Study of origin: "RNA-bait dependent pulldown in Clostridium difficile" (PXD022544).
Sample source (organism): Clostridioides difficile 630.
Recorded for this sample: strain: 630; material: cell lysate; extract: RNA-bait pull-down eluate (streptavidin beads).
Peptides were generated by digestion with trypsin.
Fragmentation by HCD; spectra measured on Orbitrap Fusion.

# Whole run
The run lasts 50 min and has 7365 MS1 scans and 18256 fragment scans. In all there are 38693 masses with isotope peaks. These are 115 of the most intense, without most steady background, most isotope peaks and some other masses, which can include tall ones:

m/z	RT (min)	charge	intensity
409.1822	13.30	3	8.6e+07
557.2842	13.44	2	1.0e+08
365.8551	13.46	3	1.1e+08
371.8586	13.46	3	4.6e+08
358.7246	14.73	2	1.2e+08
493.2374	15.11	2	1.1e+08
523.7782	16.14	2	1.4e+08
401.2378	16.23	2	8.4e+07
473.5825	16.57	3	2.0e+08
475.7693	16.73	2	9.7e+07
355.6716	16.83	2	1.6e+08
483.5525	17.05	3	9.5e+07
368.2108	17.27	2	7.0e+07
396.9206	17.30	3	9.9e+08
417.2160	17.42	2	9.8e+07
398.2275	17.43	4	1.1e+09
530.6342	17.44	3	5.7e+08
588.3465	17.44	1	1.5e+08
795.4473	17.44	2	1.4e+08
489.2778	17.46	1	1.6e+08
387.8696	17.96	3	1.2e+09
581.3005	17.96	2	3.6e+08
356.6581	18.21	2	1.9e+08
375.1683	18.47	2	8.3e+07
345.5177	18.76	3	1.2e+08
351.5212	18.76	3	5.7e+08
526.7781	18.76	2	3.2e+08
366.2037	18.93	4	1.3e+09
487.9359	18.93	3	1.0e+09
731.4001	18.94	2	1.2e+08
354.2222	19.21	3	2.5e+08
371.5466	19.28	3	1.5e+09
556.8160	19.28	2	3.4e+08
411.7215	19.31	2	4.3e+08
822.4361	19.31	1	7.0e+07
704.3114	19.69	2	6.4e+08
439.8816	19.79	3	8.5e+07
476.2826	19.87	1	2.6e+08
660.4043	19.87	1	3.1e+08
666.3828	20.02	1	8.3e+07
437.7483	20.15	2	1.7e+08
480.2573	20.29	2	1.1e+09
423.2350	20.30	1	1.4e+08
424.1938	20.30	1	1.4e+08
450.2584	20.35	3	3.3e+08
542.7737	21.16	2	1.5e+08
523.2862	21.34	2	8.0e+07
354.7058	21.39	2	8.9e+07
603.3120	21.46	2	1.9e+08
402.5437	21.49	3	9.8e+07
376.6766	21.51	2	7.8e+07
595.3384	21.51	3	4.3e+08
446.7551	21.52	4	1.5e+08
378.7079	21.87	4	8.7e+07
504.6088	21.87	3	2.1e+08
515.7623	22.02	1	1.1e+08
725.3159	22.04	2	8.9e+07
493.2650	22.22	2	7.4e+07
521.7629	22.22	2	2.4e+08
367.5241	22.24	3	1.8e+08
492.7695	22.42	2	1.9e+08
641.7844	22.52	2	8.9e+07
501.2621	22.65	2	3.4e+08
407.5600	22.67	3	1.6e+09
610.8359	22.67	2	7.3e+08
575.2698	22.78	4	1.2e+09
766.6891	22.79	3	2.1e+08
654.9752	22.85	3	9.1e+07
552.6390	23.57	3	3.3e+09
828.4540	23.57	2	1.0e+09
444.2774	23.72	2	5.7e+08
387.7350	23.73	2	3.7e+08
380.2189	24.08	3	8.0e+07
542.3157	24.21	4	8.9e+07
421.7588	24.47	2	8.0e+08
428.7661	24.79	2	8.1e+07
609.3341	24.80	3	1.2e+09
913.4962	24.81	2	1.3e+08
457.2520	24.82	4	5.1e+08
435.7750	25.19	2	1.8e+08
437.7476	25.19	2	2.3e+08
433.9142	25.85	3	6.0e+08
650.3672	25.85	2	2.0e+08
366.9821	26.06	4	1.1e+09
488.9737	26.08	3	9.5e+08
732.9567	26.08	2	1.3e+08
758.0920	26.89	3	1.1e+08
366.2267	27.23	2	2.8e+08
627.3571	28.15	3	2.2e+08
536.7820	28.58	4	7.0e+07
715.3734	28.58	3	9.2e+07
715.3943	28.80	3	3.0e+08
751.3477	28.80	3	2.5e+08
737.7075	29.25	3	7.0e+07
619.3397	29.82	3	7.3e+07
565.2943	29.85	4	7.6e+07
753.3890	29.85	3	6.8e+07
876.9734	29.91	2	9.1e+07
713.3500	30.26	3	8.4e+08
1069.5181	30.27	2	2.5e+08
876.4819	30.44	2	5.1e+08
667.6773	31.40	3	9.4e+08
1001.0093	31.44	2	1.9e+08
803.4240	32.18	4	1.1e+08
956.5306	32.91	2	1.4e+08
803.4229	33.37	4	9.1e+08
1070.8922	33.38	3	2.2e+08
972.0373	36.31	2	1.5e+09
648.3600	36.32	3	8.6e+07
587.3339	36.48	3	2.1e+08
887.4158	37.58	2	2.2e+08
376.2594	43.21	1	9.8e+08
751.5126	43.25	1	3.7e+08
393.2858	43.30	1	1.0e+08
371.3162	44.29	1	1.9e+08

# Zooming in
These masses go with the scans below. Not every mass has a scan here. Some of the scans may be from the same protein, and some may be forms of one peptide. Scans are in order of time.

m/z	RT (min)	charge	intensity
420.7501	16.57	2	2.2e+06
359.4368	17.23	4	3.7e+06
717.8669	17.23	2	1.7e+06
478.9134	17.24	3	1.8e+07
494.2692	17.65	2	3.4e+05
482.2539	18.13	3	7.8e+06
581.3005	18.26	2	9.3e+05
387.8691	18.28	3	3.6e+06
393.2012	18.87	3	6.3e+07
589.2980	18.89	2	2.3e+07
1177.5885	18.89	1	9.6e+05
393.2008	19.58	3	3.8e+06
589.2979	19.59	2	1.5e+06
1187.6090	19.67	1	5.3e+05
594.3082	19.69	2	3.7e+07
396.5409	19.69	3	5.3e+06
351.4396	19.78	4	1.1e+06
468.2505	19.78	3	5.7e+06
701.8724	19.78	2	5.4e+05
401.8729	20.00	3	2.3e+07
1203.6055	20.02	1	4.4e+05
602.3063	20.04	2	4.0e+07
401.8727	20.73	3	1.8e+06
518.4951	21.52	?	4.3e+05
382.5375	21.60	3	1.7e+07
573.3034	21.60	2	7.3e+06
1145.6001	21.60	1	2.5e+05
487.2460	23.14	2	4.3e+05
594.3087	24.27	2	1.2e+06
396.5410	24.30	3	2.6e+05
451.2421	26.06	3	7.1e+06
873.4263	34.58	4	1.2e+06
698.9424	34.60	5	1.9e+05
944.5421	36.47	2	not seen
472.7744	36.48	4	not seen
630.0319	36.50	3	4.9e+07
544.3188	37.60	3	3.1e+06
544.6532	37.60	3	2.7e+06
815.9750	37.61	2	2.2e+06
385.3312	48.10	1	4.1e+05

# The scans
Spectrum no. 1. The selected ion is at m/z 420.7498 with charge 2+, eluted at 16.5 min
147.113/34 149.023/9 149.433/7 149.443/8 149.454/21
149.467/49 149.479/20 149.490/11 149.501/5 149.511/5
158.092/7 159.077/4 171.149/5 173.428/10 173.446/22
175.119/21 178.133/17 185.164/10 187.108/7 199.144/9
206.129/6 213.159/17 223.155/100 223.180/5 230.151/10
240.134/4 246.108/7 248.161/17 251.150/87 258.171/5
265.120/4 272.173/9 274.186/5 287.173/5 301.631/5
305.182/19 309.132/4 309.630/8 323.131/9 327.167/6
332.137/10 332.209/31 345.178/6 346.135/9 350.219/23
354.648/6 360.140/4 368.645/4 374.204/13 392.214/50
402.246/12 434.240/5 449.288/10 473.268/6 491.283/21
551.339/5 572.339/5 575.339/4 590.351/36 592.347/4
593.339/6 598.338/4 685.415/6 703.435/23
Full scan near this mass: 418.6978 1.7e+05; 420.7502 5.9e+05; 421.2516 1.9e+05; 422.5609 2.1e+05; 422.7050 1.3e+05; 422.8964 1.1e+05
Candidates, best first:
- HLVVSGTK (99%)
Protein: Polyribonucleotide nucleotidyltransferase (pnp, Q18BI4)
Peak labels:
223.155	a2+
251.150	b2+
392.214	y4+
590.351	y6+
147.113	y1+
332.209	b3-H2O+
350.219	b3+
703.435	y7+
491.283	y5+
305.182	y3+
213.159	internal LV
248.161	y2+
374.204	y4-H2O+
230.151	y2-H2O+
449.288	b4+
185.164	internal LV-CO
199.144	internal VV
246.108	internal SGT
187.108	internal VS
473.268	y5-H2O+
345.178	internal VSGT
593.339	b6+
287.173	y3-H2O+
171.149	internal VV-CO
572.339	y6-H2O+
159.077	internal GT

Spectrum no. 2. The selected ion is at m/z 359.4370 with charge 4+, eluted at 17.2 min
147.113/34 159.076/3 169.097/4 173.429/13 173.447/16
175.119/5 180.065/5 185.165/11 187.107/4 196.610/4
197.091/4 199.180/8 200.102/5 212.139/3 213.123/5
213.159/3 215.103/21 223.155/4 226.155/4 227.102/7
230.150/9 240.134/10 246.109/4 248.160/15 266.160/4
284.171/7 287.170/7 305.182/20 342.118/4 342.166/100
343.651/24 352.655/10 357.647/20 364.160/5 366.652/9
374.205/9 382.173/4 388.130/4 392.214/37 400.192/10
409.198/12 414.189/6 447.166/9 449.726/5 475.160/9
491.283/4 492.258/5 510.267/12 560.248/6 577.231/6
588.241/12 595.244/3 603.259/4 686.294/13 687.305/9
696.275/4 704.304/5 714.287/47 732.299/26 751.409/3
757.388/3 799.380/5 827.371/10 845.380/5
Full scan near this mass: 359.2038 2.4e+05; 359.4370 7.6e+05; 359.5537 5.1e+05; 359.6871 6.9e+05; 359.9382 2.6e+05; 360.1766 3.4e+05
Against scan 1, this peptide measures about 594.23 Da heavier. The peaks in common include scan 1's y1+, y2+, y3+, y4+ and y5+. Moved by the same mass: that scan's b2+ to 845.380 (b7+ here).
Candidates, best first:
- EKSSM[Dioxidation]HLVVSGTK (85%)
- something unlisted (15%)
Protein: Polyribonucleotide nucleotidyltransferase (pnp, Q18BI4)
Peak labels:
714.287	b6-H2O+
392.214	y4+
147.113	y1+
732.299	b6+
305.182	y3+
357.647	b6-H2O++
248.160	y2+
185.165	internal LV-CO
240.134	b2-H2O+
827.371	b7-H2O+
366.652	b6++
374.205	y4-H2O+
475.160	internal SSM[Dioxidation]H
230.150	a2+
287.170	y3-H2O+
577.231	b5-H2O+
414.189	b7-H2O++
704.304	a6+
845.380	b7+
187.107	internal VS
246.109	internal SGT
169.097	internal VS-H2O
388.130	internal SM[Dioxidation]H
491.283	y5+
196.610	y4++
159.076	internal GT
595.244	b5+
213.159	internal LV

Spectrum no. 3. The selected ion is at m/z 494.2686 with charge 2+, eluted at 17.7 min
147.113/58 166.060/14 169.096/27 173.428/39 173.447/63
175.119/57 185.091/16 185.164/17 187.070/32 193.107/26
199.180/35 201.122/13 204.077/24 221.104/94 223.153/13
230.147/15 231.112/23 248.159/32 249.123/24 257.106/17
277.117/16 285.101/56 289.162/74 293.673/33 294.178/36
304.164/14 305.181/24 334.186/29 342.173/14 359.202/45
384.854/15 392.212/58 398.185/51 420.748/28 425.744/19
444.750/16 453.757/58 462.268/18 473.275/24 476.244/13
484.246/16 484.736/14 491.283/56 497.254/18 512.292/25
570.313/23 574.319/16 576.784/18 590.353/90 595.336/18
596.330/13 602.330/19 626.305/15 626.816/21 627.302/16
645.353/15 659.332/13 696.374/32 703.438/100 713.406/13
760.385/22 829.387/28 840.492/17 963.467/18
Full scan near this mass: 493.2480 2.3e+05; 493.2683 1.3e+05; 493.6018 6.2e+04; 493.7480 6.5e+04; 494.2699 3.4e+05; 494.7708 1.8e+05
Compared with scan 1, the neutral mass is about 147.04 Da heavier. Recurring here: scan 1's y1+, y2+, y3+, y4+, y5+, y6+ and y7+. Shifted by that mass: that scan's b2+ to 398.185 (b3+ here), b3+ to 497.254 (b4+ here), b4+ to 596.330 (b5+ here).
Candidates, best first:
- M[Oxidation]HLVVSGTK (99%)
Protein: Polyribonucleotide nucleotidyltransferase (pnp, Q18BI4)
Peak labels:
703.438	y7+
221.104	b2-CH4SO+
590.353	y6+
392.212	y4+
147.113	y1+
285.101	b2+
491.283	y5+
398.185	b3+
248.159	y2+
334.186	b3-CH4SO+
420.748	y8++
305.181	y3+
473.275	y5-H2O+
497.254	b4+
462.268	p-CH4SO++
257.106	a2+
840.492	y8+
230.147	y2-H2O+
596.330	b5+

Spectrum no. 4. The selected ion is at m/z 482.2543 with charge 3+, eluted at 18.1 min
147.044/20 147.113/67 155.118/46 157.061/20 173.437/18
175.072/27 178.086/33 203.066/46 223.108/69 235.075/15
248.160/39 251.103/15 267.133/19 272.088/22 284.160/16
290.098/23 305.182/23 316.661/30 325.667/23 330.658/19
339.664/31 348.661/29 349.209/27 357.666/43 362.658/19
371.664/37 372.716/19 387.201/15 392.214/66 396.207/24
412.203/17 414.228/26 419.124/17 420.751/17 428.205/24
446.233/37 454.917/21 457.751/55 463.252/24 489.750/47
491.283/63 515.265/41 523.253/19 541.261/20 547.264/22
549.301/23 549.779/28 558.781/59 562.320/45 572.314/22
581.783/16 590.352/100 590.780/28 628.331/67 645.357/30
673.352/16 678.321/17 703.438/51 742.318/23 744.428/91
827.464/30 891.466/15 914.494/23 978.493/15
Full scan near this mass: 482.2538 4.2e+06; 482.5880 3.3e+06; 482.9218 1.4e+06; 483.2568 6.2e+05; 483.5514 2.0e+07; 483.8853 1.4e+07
Against scan 3, this peptide measures about 457.22 Da heavier. Shared peaks include scan 3's y1+, y2+, y3+, y4+, y5+, y6+, y7+ and y8++. Shifted by that mass: scan 3's b2+ to 742.318 (b6+ here).
Candidates, best first:
- [Delta:H(2)C(2)]-EKSSM[Oxidation]HLVVSGTK (80%)
- something unlisted (20%)
Protein: Polyribonucleotide nucleotidyltransferase (pnp, Q18BI4), if the peptide is right
Peak labels:
590.352	y6+
147.113	y1+
392.214	y4+
491.283	y5+
703.438	y7+
248.160	y2+
371.664	b6++
428.205	b7++
305.182	y3+
742.318	b6+
541.261	b5-CH4SO+
267.133	b2-NH3+
362.658	b6-H2O++
678.321	b6-CH4SO+
420.751	y8++
284.160	b2+

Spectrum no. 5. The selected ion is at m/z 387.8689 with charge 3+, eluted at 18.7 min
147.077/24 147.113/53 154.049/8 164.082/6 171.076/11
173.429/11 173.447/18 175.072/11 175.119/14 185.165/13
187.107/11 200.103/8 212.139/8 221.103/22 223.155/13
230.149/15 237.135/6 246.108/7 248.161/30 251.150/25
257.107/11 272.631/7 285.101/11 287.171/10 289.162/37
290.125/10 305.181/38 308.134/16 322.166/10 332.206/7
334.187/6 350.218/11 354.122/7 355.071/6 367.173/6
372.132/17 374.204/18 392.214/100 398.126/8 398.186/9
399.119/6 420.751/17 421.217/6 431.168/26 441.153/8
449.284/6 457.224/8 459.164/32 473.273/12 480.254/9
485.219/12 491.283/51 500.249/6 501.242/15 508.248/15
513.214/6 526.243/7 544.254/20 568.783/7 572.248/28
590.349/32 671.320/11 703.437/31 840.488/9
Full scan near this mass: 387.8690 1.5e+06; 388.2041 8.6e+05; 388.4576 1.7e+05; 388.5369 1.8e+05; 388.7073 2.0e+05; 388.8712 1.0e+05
Relative to scan 3, this peptide measures about 174.06 Da heavier. Recurring here: scan 3's y2+, y3+, y4+, y5+, y6+, y7+, y8+ and y8++. Moved by the same mass: that scan's b2+ to 459.164 (b4+ here), b3+ to 572.248 (b5+ here), b4+ to 671.320 (b6+ here).
Candidates, best first:
- SSM[Oxidation]HLVVSGTK (99%)
Protein: Polyribonucleotide nucleotidyltransferase (pnp, Q18BI4)
Peak labels:
392.214	y4+
147.113	y1+
491.283	y5+
305.181	y3+
590.349	y6+
459.164	b4+
703.437	y7+
248.161	y2+
572.248	b5+
431.168	a4+
251.150	internal HL
147.077	a2+
544.254	a5+
374.204	y4-H2O+
372.132	internal SM[Oxidation]H
420.751	y8++
508.248	b10++
230.149	y2-H2O+
223.155	internal HL-CO
473.273	y5-H2O+
485.219	internal SM[Oxidation]HL
187.107	internal VS
285.101	internal M[Oxidation]H
257.107	internal M[Oxidation]H-CO
671.320	b6+
175.072	b2+
350.218	internal HLV
287.171	y3-H2O+
840.488	y8+
398.186	internal M[Oxidation]HL
441.153	b4-H2O+
246.108	internal SGT
354.122	internal SM[Oxidation]H-H2O
449.284	internal HLVV
237.135	y5-H2O++

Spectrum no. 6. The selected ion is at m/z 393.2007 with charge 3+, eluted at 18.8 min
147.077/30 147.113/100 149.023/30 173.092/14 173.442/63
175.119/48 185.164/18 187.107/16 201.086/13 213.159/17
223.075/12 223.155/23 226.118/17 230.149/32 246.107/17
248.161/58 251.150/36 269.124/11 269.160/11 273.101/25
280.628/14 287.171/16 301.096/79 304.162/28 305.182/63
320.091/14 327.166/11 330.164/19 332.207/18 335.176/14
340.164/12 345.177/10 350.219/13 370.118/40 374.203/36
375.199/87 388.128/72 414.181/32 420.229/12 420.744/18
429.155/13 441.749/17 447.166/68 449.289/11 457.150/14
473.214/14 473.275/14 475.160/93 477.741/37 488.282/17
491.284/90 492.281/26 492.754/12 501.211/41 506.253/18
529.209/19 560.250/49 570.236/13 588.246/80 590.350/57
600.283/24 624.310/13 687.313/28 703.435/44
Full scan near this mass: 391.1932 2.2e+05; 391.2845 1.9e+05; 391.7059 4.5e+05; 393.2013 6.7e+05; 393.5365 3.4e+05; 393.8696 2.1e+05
Against scan 2, the neutral mass is about 257.14 Da lighter. The peaks in common include that scan's y1+, y2+, y3+ and y5+. Moved by the same mass: that scan's b6+ to 475.160 (b4+ here), b7+ to 588.246 (b5+ here).
Candidates, best first:
- SSM[Dioxidation]HLVVSGTK (85%)
- something unlisted (15%)
Protein: Polyribonucleotide nucleotidyltransferase (pnp, Q18BI4)
Peak labels:
147.113	y1+
475.160	b4+
491.284	y5+
588.246	b5+
388.128	internal SM[Dioxidation]H
447.166	a4+
305.182	y3+
248.161	y2+
590.350	y6+
560.250	a5+
703.435	y7+
501.211	internal SM[Dioxidation]HL
370.118	internal SM[Dioxidation]H-H2O
374.203	y4-H2O+
230.149	y2-H2O+
414.181	internal M[Dioxidation]HL
147.077	a2+
687.313	b6+
246.107	internal SGT
287.171	y3-H2O+
320.091	b3-H2O+
457.150	b4-H2O+
473.275	y5-H2O+
570.236	b5-H2O+
350.219	internal HLV
449.289	internal HLVV
345.177	internal VSGT

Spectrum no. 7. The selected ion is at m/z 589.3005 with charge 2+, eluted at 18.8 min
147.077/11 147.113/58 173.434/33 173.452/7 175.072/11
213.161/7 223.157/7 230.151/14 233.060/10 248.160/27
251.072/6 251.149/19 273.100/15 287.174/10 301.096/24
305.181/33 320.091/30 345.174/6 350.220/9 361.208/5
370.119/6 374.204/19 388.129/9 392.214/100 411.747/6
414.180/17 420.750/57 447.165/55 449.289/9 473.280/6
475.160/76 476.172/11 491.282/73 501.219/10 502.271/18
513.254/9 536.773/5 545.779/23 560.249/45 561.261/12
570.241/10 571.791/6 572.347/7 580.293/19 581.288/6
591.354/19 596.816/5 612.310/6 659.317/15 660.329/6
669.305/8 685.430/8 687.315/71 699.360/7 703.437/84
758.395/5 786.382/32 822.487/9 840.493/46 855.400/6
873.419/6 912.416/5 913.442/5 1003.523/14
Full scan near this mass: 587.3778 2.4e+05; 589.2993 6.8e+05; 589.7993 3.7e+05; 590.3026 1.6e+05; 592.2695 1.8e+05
The same neutral mass as scan 6, in a different charge state and at about the same time. The peaks in common include scan 6's b4+, b6+, y1+, y2+, y3+, y5+ and y7+.
Candidates, best first:
- SSM[Dioxidation]HLVVSGTK (90%)
Protein: Polyribonucleotide nucleotidyltransferase (pnp, Q18BI4)
Peak labels:
392.214	y4+
703.437	y7+
475.160	b4+
491.282	y5+
687.315	b6+
147.113	y1+
420.750	y8++
447.165	a4+
840.493	y8+
305.181	y3+
786.382	b7+
320.091	b3-H2O+
248.160	y2+
301.096	internal M[Dioxidation]H
545.779	y10++
251.149	internal HL
374.204	y4-H2O+
580.293	p-H2O++
414.180	internal M[Dioxidation]HL
659.317	a6+
273.100	internal M[Dioxidation]H-CO
1003.523	y9+
230.151	y2-H2O+
175.072	b2+
147.077	a2+
233.060	internal SM[Dioxidation]-H2O
287.174	y3-H2O+
388.129	internal SM[Dioxidation]H
350.220	internal HLV
822.487	y8-H2O+
449.289	internal HLVV
669.305	b6-H2O+
685.430	y7-H2O+
213.161	internal LV
223.157	internal HL-CO
251.072	internal SM[Dioxidation]
873.419	b8+
370.119	internal SM[Dioxidation]H-H2O
345.174	internal VSGT
855.400	b8-H2O+
411.747	y8-H2O++
912.416	b9-H2O+
536.773	y10-H2O++

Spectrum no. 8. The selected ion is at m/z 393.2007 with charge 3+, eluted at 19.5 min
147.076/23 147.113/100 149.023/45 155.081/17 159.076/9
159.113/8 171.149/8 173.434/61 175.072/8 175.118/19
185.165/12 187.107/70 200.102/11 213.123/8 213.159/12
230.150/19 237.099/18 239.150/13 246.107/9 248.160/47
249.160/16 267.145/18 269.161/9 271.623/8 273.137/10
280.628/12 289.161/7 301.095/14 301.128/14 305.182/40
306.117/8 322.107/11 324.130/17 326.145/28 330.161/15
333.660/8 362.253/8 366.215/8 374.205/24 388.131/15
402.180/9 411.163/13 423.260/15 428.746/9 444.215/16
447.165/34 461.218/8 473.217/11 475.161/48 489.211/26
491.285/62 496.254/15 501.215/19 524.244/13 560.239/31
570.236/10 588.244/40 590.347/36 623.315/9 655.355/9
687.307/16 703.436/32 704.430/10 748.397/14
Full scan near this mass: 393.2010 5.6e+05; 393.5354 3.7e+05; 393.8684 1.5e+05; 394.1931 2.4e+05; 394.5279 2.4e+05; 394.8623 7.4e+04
Relative to scan 5, this peptide measures about 16.00 Da heavier. Recurring here: that scan's b2+, y1+, y2+, y3+, y5+, y6+ and y7+. Shifted by that mass, divided by the ion's charge: that scan's b4+ to 475.161, b5+ to 588.244, b6+ to 687.307, y8++ to 428.746.
Candidates, best first:
- SSM[Oxidation]H[Oxidation]LVVSGTK (90%)
Protein: Polyribonucleotide nucleotidyltransferase (pnp, Q18BI4)
Peak labels:
147.113	y1+
187.107	internal VS
491.285	y5+
475.161	b4+
248.160	y2+
305.182	y3+
588.244	b5+
590.347	y6+
447.165	a4+
703.436	y7+
374.205	y4-H2O+
147.076	a2+
230.150	y2-H2O+
501.215	internal SM[Oxidation]H[Oxidation]L
267.145	internal H[Oxidation]L
687.307	b6+
388.131	internal SM[Oxidation]H[Oxidation]
301.095	internal M[Oxidation]H[Oxidation]
239.150	internal H[Oxidation]L-CO
524.244	b5-CH4SO+
411.163	b4-CH4SO+
185.165	internal LV-CO
213.159	internal LV
322.107	b3+
570.236	b5-H2O+
159.076	internal GT
428.746	y8++
246.107	internal SGT
623.315	b6-CH4SO+
175.072	b2+
159.113	internal VS-CO
366.215	internal H[Oxidation]LV

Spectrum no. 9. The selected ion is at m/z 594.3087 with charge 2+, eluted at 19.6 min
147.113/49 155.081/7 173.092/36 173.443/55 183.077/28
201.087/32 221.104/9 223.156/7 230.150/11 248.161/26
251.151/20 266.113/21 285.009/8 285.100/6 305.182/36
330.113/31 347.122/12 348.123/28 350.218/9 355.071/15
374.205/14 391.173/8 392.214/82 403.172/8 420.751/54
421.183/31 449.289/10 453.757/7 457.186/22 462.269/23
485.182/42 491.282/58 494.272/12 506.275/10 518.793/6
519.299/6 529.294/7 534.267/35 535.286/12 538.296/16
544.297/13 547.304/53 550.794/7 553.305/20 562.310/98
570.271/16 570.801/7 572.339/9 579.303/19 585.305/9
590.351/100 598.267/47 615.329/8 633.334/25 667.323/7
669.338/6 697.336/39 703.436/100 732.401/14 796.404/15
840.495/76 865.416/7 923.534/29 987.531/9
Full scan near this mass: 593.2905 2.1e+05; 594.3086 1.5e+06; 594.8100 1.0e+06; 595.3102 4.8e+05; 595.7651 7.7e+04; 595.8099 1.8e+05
Compared with scan 8, this peptide measures about 10.02 Da heavier. Recurring here: scan 8's y1+, y2+, y3+, y5+, y6+ and y7+. Moved by the same mass: that scan's b4+ to 485.182, b5+ to 598.267, b6+ to 697.336.
Candidates, best first:
- [Delta:H(2)C(2)]-SSM[Oxidation]HLVVSGTK (90%)
Protein: Polyribonucleotide nucleotidyltransferase (pnp, Q18BI4)
Peak labels:
590.351	y6+
703.436	y7+
562.310	p-CH4SO++
392.214	y4+
840.495	y8+
491.282	y5+
420.751	y8++
147.113	y1+
598.267	b5+
485.182	b4+
697.336	b6+
305.182	y3+
173.092	a2+
534.267	b5-CH4SO+
201.087	b2+
330.113	b3-H2O+
421.183	b4-CH4SO+
923.534	y9-CH4SO+
348.123	b3+
183.077	b2-H2O+
248.161	y2+
633.334	b6-CH4SO+
462.269	y9-CH4SO++
457.186	a4+
251.151	internal HL
570.271	a5+
796.404	b7+
732.401	b7-CH4SO+
374.205	y4-H2O+
494.272	y9++
230.150	y2-H2O+
449.289	internal HLVV
350.218	internal HLV
585.305	p-H2O++
987.531	y9+
572.339	y6-H2O+
223.156	internal HL-CO
285.100	internal M[Oxidation]H
669.338	a6+

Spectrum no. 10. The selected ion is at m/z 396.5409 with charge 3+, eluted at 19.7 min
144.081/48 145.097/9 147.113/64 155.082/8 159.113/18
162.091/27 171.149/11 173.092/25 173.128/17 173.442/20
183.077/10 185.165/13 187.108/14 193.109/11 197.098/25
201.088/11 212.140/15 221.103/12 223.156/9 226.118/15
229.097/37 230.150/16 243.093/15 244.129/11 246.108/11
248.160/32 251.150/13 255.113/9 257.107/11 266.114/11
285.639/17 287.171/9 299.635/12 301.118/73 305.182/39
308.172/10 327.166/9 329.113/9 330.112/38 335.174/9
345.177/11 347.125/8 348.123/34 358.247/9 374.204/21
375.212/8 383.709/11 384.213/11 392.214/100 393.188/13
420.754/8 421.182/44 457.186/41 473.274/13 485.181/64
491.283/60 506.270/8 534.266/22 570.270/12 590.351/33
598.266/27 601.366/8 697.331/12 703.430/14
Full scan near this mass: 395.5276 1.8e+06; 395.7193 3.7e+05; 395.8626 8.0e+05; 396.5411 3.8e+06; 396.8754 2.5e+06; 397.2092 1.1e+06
Compared with scan 7, this peptide measures about 10.01 Da heavier. Shared peaks include scan 7's y1+, y2+, y3+, y4+, y5+, y7+ and y8++. Shifted by that mass: that scan's b4+ to 485.181, b6+ to 697.331.
Candidates, best first:
- [Acetyl]-SSMHLVVSGTK (85%)
- something unlisted (15%)
Protein: Polyribonucleotide nucleotidyltransferase (pnp, Q18BI4)
Peak labels:
392.214	y4+
485.181	b4+
147.113	y1+
491.283	y5+
457.186	a4+
305.182	y3+
330.112	b3-H2O+
348.123	b3+
590.351	y6+
248.160	y2+
598.266	b5+
374.204	y4-H2O+
159.113	internal VS-CO
230.150	y2-H2O+
243.093	b4++
226.118	internal VSG-H2O
187.108	internal VS
703.430	y7+
473.274	y5-H2O+
251.150	internal HL
570.270	a5+
299.635	b5++
697.331	b6+
246.108	internal SGT
244.129	internal VSG
345.177	internal VSGT
223.156	internal HL-CO
287.171	y3-H2O+
420.754	y8++

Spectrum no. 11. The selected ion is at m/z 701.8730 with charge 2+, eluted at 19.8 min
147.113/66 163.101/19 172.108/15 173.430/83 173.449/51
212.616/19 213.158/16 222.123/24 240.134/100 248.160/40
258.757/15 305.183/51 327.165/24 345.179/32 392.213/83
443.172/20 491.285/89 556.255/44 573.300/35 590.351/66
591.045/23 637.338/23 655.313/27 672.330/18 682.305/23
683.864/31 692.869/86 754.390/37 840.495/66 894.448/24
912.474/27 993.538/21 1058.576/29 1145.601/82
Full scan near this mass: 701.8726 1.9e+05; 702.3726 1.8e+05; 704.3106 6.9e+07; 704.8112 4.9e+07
Against scan 2, this peptide measures about 31.99 Da lighter. The peaks in common include that scan's y1+, y2+, y3+, y4+ and y5+.
Candidates, best first:
- EKSSMHLVVSGTK (99%)
Protein: Polyribonucleotide nucleotidyltransferase (pnp, Q18BI4)
Peak labels:
240.134	b2-H2O+
491.285	y5+
692.869	p-H2O++
392.213	y4+
1145.601	y11+
840.495	y8+
590.351	y6+
147.113	y1+
305.183	y3+
248.160	y2+
573.300	y11++
345.179	b3+
1058.576	y10+
912.474	b8+
894.448	b8-H2O+
327.165	b3-H2O+
637.338	y12++
682.305	b6-H2O+
993.538	b9-H2O+
443.172	internal SSMH
213.158	internal LV

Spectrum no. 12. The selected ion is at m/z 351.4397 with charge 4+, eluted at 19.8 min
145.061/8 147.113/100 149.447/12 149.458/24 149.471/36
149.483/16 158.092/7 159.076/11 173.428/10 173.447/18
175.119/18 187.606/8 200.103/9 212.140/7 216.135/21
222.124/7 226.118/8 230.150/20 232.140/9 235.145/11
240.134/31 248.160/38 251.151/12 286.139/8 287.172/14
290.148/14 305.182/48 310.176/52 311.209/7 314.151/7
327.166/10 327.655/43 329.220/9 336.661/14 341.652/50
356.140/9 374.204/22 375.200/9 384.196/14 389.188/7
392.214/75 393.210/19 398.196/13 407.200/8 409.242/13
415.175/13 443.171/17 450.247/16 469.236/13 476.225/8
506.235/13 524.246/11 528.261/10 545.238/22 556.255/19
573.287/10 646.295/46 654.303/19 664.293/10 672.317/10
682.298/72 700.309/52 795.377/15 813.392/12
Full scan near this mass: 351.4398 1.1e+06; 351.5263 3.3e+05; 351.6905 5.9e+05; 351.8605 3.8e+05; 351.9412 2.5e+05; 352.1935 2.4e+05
Same neutral mass as scan 11, at another charge and at about the same time. Shared peaks include scan 11's y1+, y2+, y3+ and y4+.
Candidates, best first:
- EKSSMHLVVSGTK (99%)
Protein: Polyribonucleotide nucleotidyltransferase (pnp, Q18BI4)
Peak labels:
147.113	y1+
392.214	y4+
682.298	b6-H2O+
700.309	b6+
341.652	b6-H2O++
305.182	y3+
248.160	y2+
240.134	b2-H2O+
545.238	b5-H2O+
374.204	y4-H2O+
216.135	internal KS
230.150	a2+
443.171	internal SSMH
795.377	b7-H2O+
287.172	y3-H2O+
398.196	b7-H2O++
251.151	internal HL
813.392	b7+
159.076	internal GT
672.317	a6+
327.166	b3-H2O+
356.140	internal SMH
407.200	b7++
145.061	internal SG
187.606	y4-H2O++

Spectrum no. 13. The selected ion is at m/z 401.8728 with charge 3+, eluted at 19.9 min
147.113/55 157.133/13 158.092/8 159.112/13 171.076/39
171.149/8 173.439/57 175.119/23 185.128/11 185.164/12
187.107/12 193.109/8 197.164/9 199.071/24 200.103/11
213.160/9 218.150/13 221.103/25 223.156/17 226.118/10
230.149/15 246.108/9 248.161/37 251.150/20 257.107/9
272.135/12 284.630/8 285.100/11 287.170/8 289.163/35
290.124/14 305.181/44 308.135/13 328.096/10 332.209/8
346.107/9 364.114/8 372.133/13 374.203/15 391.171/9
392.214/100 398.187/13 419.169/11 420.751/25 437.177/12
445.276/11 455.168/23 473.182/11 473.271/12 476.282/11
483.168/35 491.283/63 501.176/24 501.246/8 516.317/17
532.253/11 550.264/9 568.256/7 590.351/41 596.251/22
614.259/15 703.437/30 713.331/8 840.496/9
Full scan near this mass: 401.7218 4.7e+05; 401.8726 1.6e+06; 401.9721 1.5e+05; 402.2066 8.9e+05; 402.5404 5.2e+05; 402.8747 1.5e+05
Relative to scan 10, the neutral mass is about 16.00 Da heavier. Recurring here: scan 10's y1+, y2+, y3+, y4+, y5+, y6+, y7+ and y8++. Shifted by that mass: that scan's b3+ to 364.114, b4+ to 501.176, b5+ to 614.259, b6+ to 713.331.
Candidates, best first:
- [Acetyl]-SSM[Oxidation]HLVVSGTK (90%)
Protein: Polyribonucleotide nucleotidyltransferase (pnp, Q18BI4)
Peak labels:
392.214	y4+
491.283	y5+
147.113	y1+
305.181	y3+
590.351	y6+
248.161	y2+
483.168	b4-H2O+
703.437	y7+
420.751	y8++
501.176	b4+
199.071	b2-H2O+
596.251	b5-H2O+
251.150	internal HL
223.156	internal HL-CO
614.259	b5+
374.203	y4-H2O+
230.149	y2-H2O+
398.187	internal M[Oxidation]HL
159.112	internal VS-CO
372.133	internal SM[Oxidation]H
187.107	internal VS
437.177	b4-CH4SO+
473.271	y5-H2O+
185.164	internal LV-CO
285.100	internal M[Oxidation]H
473.182	a4+
213.160	internal LV
346.107	b3-H2O+
257.107	internal M[Oxidation]H-CO
550.264	b5-CH4SO+
840.496	y8+
246.108	internal SGT
287.170	y3-H2O+
364.114	b3+
713.331	b6+

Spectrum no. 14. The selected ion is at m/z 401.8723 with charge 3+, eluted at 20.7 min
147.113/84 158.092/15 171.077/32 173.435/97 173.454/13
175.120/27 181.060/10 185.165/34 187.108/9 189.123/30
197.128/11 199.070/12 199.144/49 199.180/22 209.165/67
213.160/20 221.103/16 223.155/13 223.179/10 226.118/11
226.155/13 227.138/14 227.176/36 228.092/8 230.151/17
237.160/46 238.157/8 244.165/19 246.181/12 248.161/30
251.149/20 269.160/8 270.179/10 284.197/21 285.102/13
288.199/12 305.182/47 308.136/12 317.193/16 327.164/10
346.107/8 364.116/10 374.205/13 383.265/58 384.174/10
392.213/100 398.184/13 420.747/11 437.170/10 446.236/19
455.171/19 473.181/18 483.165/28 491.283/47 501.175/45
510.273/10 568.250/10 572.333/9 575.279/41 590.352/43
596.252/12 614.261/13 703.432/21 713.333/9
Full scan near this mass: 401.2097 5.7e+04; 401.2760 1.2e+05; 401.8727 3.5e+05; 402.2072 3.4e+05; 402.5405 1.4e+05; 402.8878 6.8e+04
The same precursor as scan 13. Shared peaks include scan 13's y1+, y2+, y3+, y4+, y5+, y6+, y7+ and y8++.
Candidates, best first:
- [Acetyl]-SSM[Oxidation]HLVVSGTK (90%)
Protein: Polyribonucleotide nucleotidyltransferase (pnp, Q18BI4)
Peak labels:
392.213	y4+
147.113	y1+
305.182	y3+
491.283	y5+
501.175	b4+
590.352	y6+
248.161	y2+
483.165	b4-H2O+
703.432	y7+
473.181	a4+
230.151	y2-H2O+
614.261	b5+
398.184	internal M[Oxidation]HL
374.205	y4-H2O+
596.252	b5-H2O+
199.070	b2-H2O+
420.747	y8++
364.116	b3+
713.333	b6+
572.333	y6-H2O+
346.107	b3-H2O+

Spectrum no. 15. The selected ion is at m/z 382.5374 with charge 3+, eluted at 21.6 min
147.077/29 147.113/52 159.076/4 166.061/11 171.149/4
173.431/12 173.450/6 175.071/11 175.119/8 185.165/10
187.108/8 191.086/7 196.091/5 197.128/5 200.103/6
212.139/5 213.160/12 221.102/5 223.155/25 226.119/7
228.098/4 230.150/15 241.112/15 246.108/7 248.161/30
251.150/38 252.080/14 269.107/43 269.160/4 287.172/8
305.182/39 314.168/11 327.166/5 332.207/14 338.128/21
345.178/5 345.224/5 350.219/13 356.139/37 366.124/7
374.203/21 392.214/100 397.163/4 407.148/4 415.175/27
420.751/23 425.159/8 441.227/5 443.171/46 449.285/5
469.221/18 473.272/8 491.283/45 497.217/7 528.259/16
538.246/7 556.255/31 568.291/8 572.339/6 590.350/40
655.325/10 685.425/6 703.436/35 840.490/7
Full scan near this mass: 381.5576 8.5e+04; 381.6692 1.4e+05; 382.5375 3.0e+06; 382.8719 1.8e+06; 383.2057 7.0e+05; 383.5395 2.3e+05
Relative to scan 5, this peptide measures about 15.99 Da lighter. The peaks in common include scan 5's y2+, y3+, y4+, y5+, y6+, y7+, y8+ and y8++. Moved by the same mass: scan 5's b4+ to 443.171, b5+ to 556.255, b6+ to 655.325.
Candidates, best first:
- SSMHLVVSGTK (99%)
Protein: Polyribonucleotide nucleotidyltransferase (pnp, Q18BI4)
Peak labels:
392.214	y4+
147.113	y1+
443.171	b4+
491.283	y5+
269.107	internal MH
590.350	y6+
305.182	y3+
251.150	internal HL
356.139	internal SMH
703.436	y7+
556.255	b5+
248.161	y2+
147.077	a2+
415.175	a4+
223.155	internal HL-CO
420.751	y8++
338.128	internal SMH-H2O
374.203	y4-H2O+
469.221	internal SMHL
528.259	a5+
241.112	internal MH-CO
230.150	y2-H2O+
350.219	internal HLV
213.160	internal LV
175.071	b2+
185.165	internal LV-CO
655.325	b6+
187.108	internal VS
287.172	y3-H2O+
425.159	b4-H2O+
473.272	y5-H2O+
246.108	internal SGT
840.490	y8+
538.246	b5-H2O+
572.339	y6-H2O+
685.425	y7-H2O+
345.178	internal VSGT
449.285	internal HLVV
159.076	internal GT
228.098	internal SGT-H2O

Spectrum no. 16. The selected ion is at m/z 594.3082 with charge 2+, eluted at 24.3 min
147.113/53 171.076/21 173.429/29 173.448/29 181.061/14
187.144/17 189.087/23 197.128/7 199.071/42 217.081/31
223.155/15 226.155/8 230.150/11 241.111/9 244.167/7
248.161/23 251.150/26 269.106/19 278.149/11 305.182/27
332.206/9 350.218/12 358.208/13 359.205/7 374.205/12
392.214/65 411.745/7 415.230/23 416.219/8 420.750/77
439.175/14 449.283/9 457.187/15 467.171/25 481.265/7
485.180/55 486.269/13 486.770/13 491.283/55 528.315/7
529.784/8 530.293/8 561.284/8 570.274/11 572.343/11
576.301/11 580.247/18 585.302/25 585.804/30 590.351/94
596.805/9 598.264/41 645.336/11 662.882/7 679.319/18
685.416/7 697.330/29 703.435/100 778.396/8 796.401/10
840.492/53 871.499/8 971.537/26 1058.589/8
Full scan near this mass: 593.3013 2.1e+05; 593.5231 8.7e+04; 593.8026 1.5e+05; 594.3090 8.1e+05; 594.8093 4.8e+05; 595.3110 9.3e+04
The same neutral mass as scan 10, in a different charge state, but 5 min later. Shared peaks include that scan's y1+, y2+, y3+, y4+, y5+, y6+, y7+ and y8++.
Candidates, best first:
- [Acetyl]-SSMHLVVSGTK (90%)
Protein: Polyribonucleotide nucleotidyltransferase (pnp, Q18BI4)
Peak labels:
703.435	y7+
590.351	y6+
420.750	y8++
392.214	y4+
485.180	b4+
491.283	y5+
147.113	y1+
840.492	y8+
199.071	b2-H2O+
598.264	b5+
217.081	b2+
585.804	p-H2O++ 13C
697.330	b6+
305.182	y3+
971.537	y9+
251.150	internal HL
467.171	b4-H2O+
585.302	p-H2O++
248.161	y2+
189.087	a2+
269.106	internal MH
679.319	b6-H2O+
580.247	b5-H2O+
223.155	internal HL-CO
457.187	a4+
486.770	y9++ 13C
486.269	y9++
374.205	y4-H2O+
350.218	internal HLV
570.274	a5+
230.150	y2-H2O+
572.343	y6-H2O+
796.401	b7+
241.111	internal MH-CO
778.396	b7-H2O+
529.784	y10++
685.416	y7-H2O+
411.745	y8-H2O++

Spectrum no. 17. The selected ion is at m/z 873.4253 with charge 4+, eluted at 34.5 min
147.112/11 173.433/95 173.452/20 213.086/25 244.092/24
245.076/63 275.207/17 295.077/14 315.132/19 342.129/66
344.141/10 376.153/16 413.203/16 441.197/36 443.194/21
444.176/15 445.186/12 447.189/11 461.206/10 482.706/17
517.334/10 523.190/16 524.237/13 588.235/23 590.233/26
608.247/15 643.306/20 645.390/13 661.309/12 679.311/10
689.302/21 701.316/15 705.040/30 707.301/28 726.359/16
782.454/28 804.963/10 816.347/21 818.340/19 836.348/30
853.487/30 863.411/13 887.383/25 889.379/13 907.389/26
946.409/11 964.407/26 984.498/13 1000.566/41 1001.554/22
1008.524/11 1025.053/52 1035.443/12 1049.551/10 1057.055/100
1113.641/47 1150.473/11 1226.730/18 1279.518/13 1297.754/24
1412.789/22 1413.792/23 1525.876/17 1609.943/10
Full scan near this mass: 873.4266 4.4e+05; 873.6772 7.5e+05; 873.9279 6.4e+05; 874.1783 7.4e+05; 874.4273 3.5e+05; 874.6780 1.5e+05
Candidates, best first:
- EAIM[Dioxidation]MVEAGADEVPDEVM[Oxidation]LDAILFAHQEIKK (45%)
- EAIMM[Dioxidation]VEAGADEVPDEVM[Oxidation]LDAILFAHQEIKK (45%)
The doubt is over which residue is modified.
Protein: Polyribonucleotide nucleotidyltransferase (pnp, Q18BI4)
Peak labels (best match):
1057.055	y18++
342.129	internal PDE
245.076	internal DE
1025.053	y18-CH4SO++
1113.641	y9+
1000.566	y8+
441.197	internal DEVP
705.040	y18+++
853.487	y7+
836.348	b7+
707.301	b6+
782.454	y6+
907.389	b8+
964.407	b9+
590.233	b5-H2O+
213.086	internal PD
244.092	internal GAD
1297.754	y11+
1413.792	y12+ 13C
588.235	internal PDEVM[Oxidation]
1412.789	y12+
689.302	b6-H2O+
818.340	b7-H2O+
315.132	internal AGAD
1226.730	y10+
275.207	y2+
1525.876	y13+
376.153	internal EVM[Oxidation]
523.190	internal M[Dioxidation]MVE
701.316	internal PDEVM[Oxidation]L
608.247	b5+
295.077	internal M[Dioxidation]M
889.379	b8-H2O+
1279.518	b12+
645.390	y5+
1035.443	b10+
447.189	internal M[Oxidation]LDA
147.112	y1+
1008.524	y17++
1150.473	b11+
946.409	b9-H2O+
517.334	y4+
679.311	a6+

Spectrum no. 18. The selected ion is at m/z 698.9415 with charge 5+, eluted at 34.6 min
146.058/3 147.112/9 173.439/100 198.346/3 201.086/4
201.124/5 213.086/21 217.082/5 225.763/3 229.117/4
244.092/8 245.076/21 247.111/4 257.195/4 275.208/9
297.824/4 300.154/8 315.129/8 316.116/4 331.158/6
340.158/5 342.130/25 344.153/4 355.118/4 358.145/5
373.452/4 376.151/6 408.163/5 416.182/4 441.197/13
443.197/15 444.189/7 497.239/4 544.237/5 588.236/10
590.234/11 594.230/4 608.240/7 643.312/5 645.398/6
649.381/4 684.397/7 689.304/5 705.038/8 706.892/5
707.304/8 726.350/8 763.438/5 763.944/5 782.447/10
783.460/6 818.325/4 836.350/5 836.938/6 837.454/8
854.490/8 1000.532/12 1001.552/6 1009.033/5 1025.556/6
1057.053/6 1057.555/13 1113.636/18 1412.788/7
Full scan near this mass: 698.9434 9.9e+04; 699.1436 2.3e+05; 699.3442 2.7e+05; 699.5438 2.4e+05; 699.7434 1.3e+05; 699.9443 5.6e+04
Candidates, best first:
- EAIM[Dioxidation]MVEAGADEVPDEVM[Oxidation]LDAILFAHQEIKK (15%)
- EAIMM[Dioxidation]VEAGADEVPDEVM[Oxidation]LDAILFAHQEIKK (10%)
- EAIM[Dioxidation]MVEAGADEVP[Oxidation]DEVMLDAILFAHQEIKK (10%)
- something unlisted (65%)
The doubt is over which residue is modified.
Protein: Polyribonucleotide nucleotidyltransferase (pnp, Q18BI4), if the peptide is right
Peak labels (best match):
342.130	internal PDE
1113.636	y9+
1057.555	y18++ 13C
441.197	internal DEVP
590.234	b5-H2O+
782.447	y6+
275.208	y2+
147.112	y1+
244.092	internal GAD
300.154	internal VEA
315.129	internal AGAD
707.304	b6+
705.038	y18+++
608.240	b5+
1412.788	y12+
1057.053	y18++
376.151	internal EVM[Oxidation]
645.398	y5+
689.304	b6-H2O+
763.944	y13++ 13C
763.438	y13++
706.892	y12++
408.163	internal IM[Dioxidation]M
836.350	b7+
649.381	y11++
201.086	b2+
257.195	y2-H2O+

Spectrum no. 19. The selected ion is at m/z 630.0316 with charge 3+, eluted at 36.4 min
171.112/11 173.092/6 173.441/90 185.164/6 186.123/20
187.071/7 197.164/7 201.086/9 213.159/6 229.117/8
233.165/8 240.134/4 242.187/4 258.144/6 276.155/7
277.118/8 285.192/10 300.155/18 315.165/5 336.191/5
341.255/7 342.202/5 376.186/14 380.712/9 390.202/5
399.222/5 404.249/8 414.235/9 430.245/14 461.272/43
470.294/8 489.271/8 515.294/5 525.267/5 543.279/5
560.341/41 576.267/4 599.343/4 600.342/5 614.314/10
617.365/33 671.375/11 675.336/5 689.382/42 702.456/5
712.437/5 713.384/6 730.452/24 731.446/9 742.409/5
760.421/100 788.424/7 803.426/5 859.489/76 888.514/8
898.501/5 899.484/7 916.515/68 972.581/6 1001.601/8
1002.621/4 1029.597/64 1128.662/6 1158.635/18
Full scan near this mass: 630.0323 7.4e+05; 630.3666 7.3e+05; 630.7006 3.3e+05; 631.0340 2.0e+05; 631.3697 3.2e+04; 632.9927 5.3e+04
Candidates, best first:
- KIVEFIEGIVAEVGKEK (99%)
Protein: Polyribonucleotide nucleotidyltransferase (pnp, Q18BI4)
Peak labels:
760.421	y7+
859.489	b7+
916.515	b8+
1029.597	b9+
461.272	y4+
689.382	y6+
560.341	y5+
617.365	b5+
730.452	b6+
186.123	internal GK
1158.635	y11+
300.155	internal IEG
430.245	b7++
376.186	internal VEF
671.375	y6-H2O+
171.112	internal GI
285.192	internal VGK
380.712	y7++
201.086	internal AE
414.235	internal EVGK
404.249	y3+
277.118	internal EF
229.117	internal VE
489.271	internal IVEF
470.294	b4+
1001.601	a9+
888.514	a8+
187.071	internal EG
276.155	y2+
341.255	b3+
899.484	b8-NH3+
213.159	internal IV
185.164	internal IV-CO
972.581	y9+
258.144	y2-H2O+
173.092	internal AE-CO
1128.662	b10+
315.165	internal GKE
390.202	internal EFI
702.456	a6+
898.501	b8-H2O+
742.409	y7-H2O+
336.191	y6-H2O++
399.222	internal EGIV
515.294	b9++
712.437	b6-H2O+
600.342	b5-NH3+
342.202	internal IVE
242.187	b2+
599.343	b5-H2O+

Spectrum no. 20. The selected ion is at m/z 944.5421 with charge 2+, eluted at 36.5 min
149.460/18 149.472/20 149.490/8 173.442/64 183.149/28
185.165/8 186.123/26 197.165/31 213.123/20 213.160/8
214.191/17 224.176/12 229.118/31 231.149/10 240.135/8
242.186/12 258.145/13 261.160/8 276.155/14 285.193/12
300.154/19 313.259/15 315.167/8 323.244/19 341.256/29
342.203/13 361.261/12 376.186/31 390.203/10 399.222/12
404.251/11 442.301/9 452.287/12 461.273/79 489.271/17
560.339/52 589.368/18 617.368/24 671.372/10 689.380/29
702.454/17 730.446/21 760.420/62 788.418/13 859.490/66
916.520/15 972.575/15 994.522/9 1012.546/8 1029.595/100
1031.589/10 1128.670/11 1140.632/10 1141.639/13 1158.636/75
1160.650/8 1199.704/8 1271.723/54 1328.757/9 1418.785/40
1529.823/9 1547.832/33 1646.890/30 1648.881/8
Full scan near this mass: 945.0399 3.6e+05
The same neutral mass as scan 19, in a different charge state and at about the same time. Shared peaks include scan 19's y2+, y3+, y4+, y5+, y6+, y7+, y9+ and y11+.
Candidates, best first:
- KIVEFIEGIVAEVGKEK (99%)
Protein: Polyribonucleotide nucleotidyltransferase (pnp, Q18BI4)
Peak labels:
1029.595	b9+
461.273	y4+
1158.636	y11+
859.490	b7+
760.420	y7+
1271.723	y12+
560.339	y5+
1418.785	y13+
1547.832	y14+
229.118	internal VE
376.186	internal VEF
1646.890	y15+
341.256	b3+
689.380	y6+
186.123	internal GK
617.368	b5+
730.446	b6+
323.244	b3-H2O+
300.154	internal IEG
589.368	a5+
489.271	internal IVEF
702.454	a6+
214.191	a2+
916.520	b8+
313.259	a3+
972.575	y9+
276.155	y2+
1141.639	y11-H2O+ 13C
258.145	y2-H2O+
342.203	internal IVE
399.222	internal EGIV
224.176	b2-H2O+
242.186	b2+
285.193	internal VGK
452.287	b4-H2O+
1128.670	b10+
404.251	y3+
1140.632	y11-H2O+
390.203	internal EFI
671.372	y6-H2O+
1529.823	y14-H2O+
1328.757	b12+
213.160	internal IV
315.167	internal GKE
185.165	internal IV-CO
1199.704	b11+
261.160	internal FI

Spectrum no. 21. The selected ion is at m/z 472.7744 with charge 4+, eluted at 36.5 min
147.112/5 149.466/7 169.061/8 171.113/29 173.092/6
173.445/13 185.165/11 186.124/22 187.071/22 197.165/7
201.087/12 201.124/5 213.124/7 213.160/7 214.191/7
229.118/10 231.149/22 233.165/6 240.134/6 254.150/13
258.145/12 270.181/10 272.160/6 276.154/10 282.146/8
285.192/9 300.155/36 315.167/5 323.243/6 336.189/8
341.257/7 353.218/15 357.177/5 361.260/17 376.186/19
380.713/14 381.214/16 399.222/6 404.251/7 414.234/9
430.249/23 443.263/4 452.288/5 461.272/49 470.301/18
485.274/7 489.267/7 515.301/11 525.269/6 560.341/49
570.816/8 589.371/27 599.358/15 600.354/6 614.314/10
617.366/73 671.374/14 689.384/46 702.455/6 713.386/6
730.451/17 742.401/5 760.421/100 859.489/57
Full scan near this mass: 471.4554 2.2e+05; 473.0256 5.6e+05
Same neutral mass as scan 20, at another charge and at about the same time. Recurring here: scan 20's b6+, b7+, y2+, y3+, y4+, y5+, y6+ and y7+.
Candidates, best first:
- KIVEFIEGIVAEVGKEK (99%)
Protein: Polyribonucleotide nucleotidyltransferase (pnp, Q18BI4)
Peak labels:
760.421	y7+
617.366	b5+
859.489	b7+
560.341	y5+
461.272	y4+
689.384	y6+
300.155	internal IEG
171.113	internal GI
589.371	a5+
430.249	b7++
186.124	internal GK
187.071	internal EG
376.186	internal VEF
470.301	b4+
730.451	b6+
599.358	b5-H2O+
671.374	y6-H2O+
380.713	y7++
258.145	y2-H2O+
201.087	internal AE
185.165	internal IV-CO
515.301	b9++
270.181	internal GIV
276.154	y2+
229.118	internal VE
414.234	internal EVGK
285.192	internal VGK
336.189	y6-H2O++
570.816	y11-H2O++
169.061	internal EG-H2O
282.146	internal IEG-H2O
341.257	b3+
213.160	internal IV
214.191	a2+
404.251	y3+
702.455	a6+
600.354	b11++
323.243	b3-H2O+
173.092	internal AE-CO
272.160	y5-NH3++
399.222	internal EGIV
357.177	internal AEVG
201.124	internal VE-CO
315.167	internal GKE
742.401	y7-H2O+
147.112	y1+
452.288	b4-H2O+
443.263	y4-H2O+

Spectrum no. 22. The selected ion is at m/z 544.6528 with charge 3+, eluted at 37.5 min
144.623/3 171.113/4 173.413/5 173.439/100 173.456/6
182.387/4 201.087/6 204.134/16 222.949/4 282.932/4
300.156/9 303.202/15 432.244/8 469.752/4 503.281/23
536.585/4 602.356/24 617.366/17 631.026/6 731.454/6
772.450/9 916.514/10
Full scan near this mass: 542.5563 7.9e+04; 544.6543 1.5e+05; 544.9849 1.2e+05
Candidates, best first:
- KIVEFIEGIVAEVGK as its M+1 isotope (99%)
Protein: Polyribonucleotide nucleotidyltransferase (pnp, Q18BI4)
Peak labels:
602.356	y6+
503.281	y5+
617.366	b5+
204.134	y2+
303.202	y3+
916.514	b8+
300.156	internal IEG
772.450	y8+
432.244	y4+
201.087	internal AE
171.113	internal GI

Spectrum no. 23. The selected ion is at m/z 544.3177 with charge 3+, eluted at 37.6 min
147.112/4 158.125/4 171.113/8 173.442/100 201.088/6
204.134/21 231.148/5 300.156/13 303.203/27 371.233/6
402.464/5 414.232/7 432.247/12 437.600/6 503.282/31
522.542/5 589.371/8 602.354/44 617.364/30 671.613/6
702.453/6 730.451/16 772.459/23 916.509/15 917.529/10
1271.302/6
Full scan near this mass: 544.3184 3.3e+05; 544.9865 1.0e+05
Compared with scan 21, this peptide measures about 257.14 Da lighter. The peaks in common include that scan's b5+, b6+ and y1+. Shifted by that mass: that scan's y4+ to 204.134 (y2+ here), y5+ to 303.203 (y3+ here), y6+ to 432.247 (y4+ here), y7+ to 503.282 (y5+ here).
Candidates, best first:
- KIVEFIEGIVAEVGK (99%)
Protein: Polyribonucleotide nucleotidyltransferase (pnp, Q18BI4)
Peak labels:
602.354	y6+
503.282	y5+
617.364	b5+
303.203	y3+
772.459	y8+
204.134	y2+
730.451	b6+
916.509	b8+
300.156	internal IEG
432.247	y4+
589.371	a5+
171.113	internal GI
414.232	y4-H2O+
201.088	internal AE
702.453	a6+
147.112	y1+

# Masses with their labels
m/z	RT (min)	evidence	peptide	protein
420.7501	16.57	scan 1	HLVVSGTK	pnp
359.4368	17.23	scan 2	EKSSM[Dioxidation]HLVVSGTK	pnp
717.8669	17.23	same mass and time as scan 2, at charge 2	EKSSM[Dioxidation]HLVVSGTK	pnp
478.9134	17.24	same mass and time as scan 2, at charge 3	EKSSM[Dioxidation]HLVVSGTK	pnp
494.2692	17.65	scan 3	M[Oxidation]HLVVSGTK	pnp
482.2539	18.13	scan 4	[Delta:H(2)C(2)]-EKSSM[Oxidation]HLVVSGTK (uncertain)	pnp, if the peptide is right
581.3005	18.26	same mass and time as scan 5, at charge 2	SSM[Oxidation]HLVVSGTK	pnp
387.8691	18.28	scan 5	SSM[Oxidation]HLVVSGTK	pnp
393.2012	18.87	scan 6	SSM[Dioxidation]HLVVSGTK	pnp
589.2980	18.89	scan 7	SSM[Dioxidation]HLVVSGTK	pnp
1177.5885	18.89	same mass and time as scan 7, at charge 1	SSM[Dioxidation]HLVVSGTK	pnp
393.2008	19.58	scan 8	SSM[Oxidation]H[Oxidation]LVVSGTK	pnp
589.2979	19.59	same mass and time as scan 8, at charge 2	SSM[Oxidation]H[Oxidation]LVVSGTK	pnp
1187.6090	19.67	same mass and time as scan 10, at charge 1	[Acetyl]-SSMHLVVSGTK	pnp
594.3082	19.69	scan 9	[Delta:H(2)C(2)]-SSM[Oxidation]HLVVSGTK	pnp
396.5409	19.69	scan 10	[Acetyl]-SSMHLVVSGTK	pnp
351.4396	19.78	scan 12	EKSSMHLVVSGTK	pnp
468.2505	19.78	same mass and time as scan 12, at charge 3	EKSSMHLVVSGTK	pnp
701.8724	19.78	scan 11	EKSSMHLVVSGTK	pnp
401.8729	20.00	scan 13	[Acetyl]-SSM[Oxidation]HLVVSGTK	pnp
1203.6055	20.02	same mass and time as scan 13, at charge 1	[Acetyl]-SSM[Oxidation]HLVVSGTK	pnp
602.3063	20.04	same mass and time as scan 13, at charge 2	[Acetyl]-SSM[Oxidation]HLVVSGTK	pnp
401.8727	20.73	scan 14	[Acetyl]-SSM[Oxidation]HLVVSGTK	pnp
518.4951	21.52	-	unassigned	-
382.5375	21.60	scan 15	SSMHLVVSGTK	pnp
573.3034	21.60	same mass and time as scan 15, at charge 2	SSMHLVVSGTK	pnp
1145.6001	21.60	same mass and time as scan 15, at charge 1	SSMHLVVSGTK	pnp
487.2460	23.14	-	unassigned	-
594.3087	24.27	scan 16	[Acetyl]-SSMHLVVSGTK	pnp
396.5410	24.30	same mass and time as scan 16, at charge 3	[Acetyl]-SSMHLVVSGTK	pnp
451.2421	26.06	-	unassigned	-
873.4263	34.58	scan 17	EAIM[Dioxidation]MVEAGADEVPDEVM[Oxidation]LDAILFAHQEIKK (site uncertain)	pnp
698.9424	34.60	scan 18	EAIM[Dioxidation]MVEAGADEVPDEVM[Oxidation]LDAILFAHQEIKK (only a guess)	pnp, if the peptide is right
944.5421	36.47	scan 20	KIVEFIEGIVAEVGKEK	pnp
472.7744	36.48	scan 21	KIVEFIEGIVAEVGKEK	pnp
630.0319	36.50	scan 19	KIVEFIEGIVAEVGKEK	pnp
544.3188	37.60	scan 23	KIVEFIEGIVAEVGK	pnp
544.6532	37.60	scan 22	KIVEFIEGIVAEVGK as its M+1 isotope	pnp
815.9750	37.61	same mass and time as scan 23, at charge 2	KIVEFIEGIVAEVGK	pnp
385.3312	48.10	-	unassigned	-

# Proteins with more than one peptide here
- Scans 1, 2, 3, 5, 6, 7, 8, 9, 10, 11, 12, 13, 14, 15, 16, 17, 19, 20, 21, 22 and 23: 7 peptides of Polyribonucleotide nucleotidyltransferase (pnp, Q18BI4). These scans cover residues 171-230 of its 703 residues. Scans 4 and 18 may belong here too.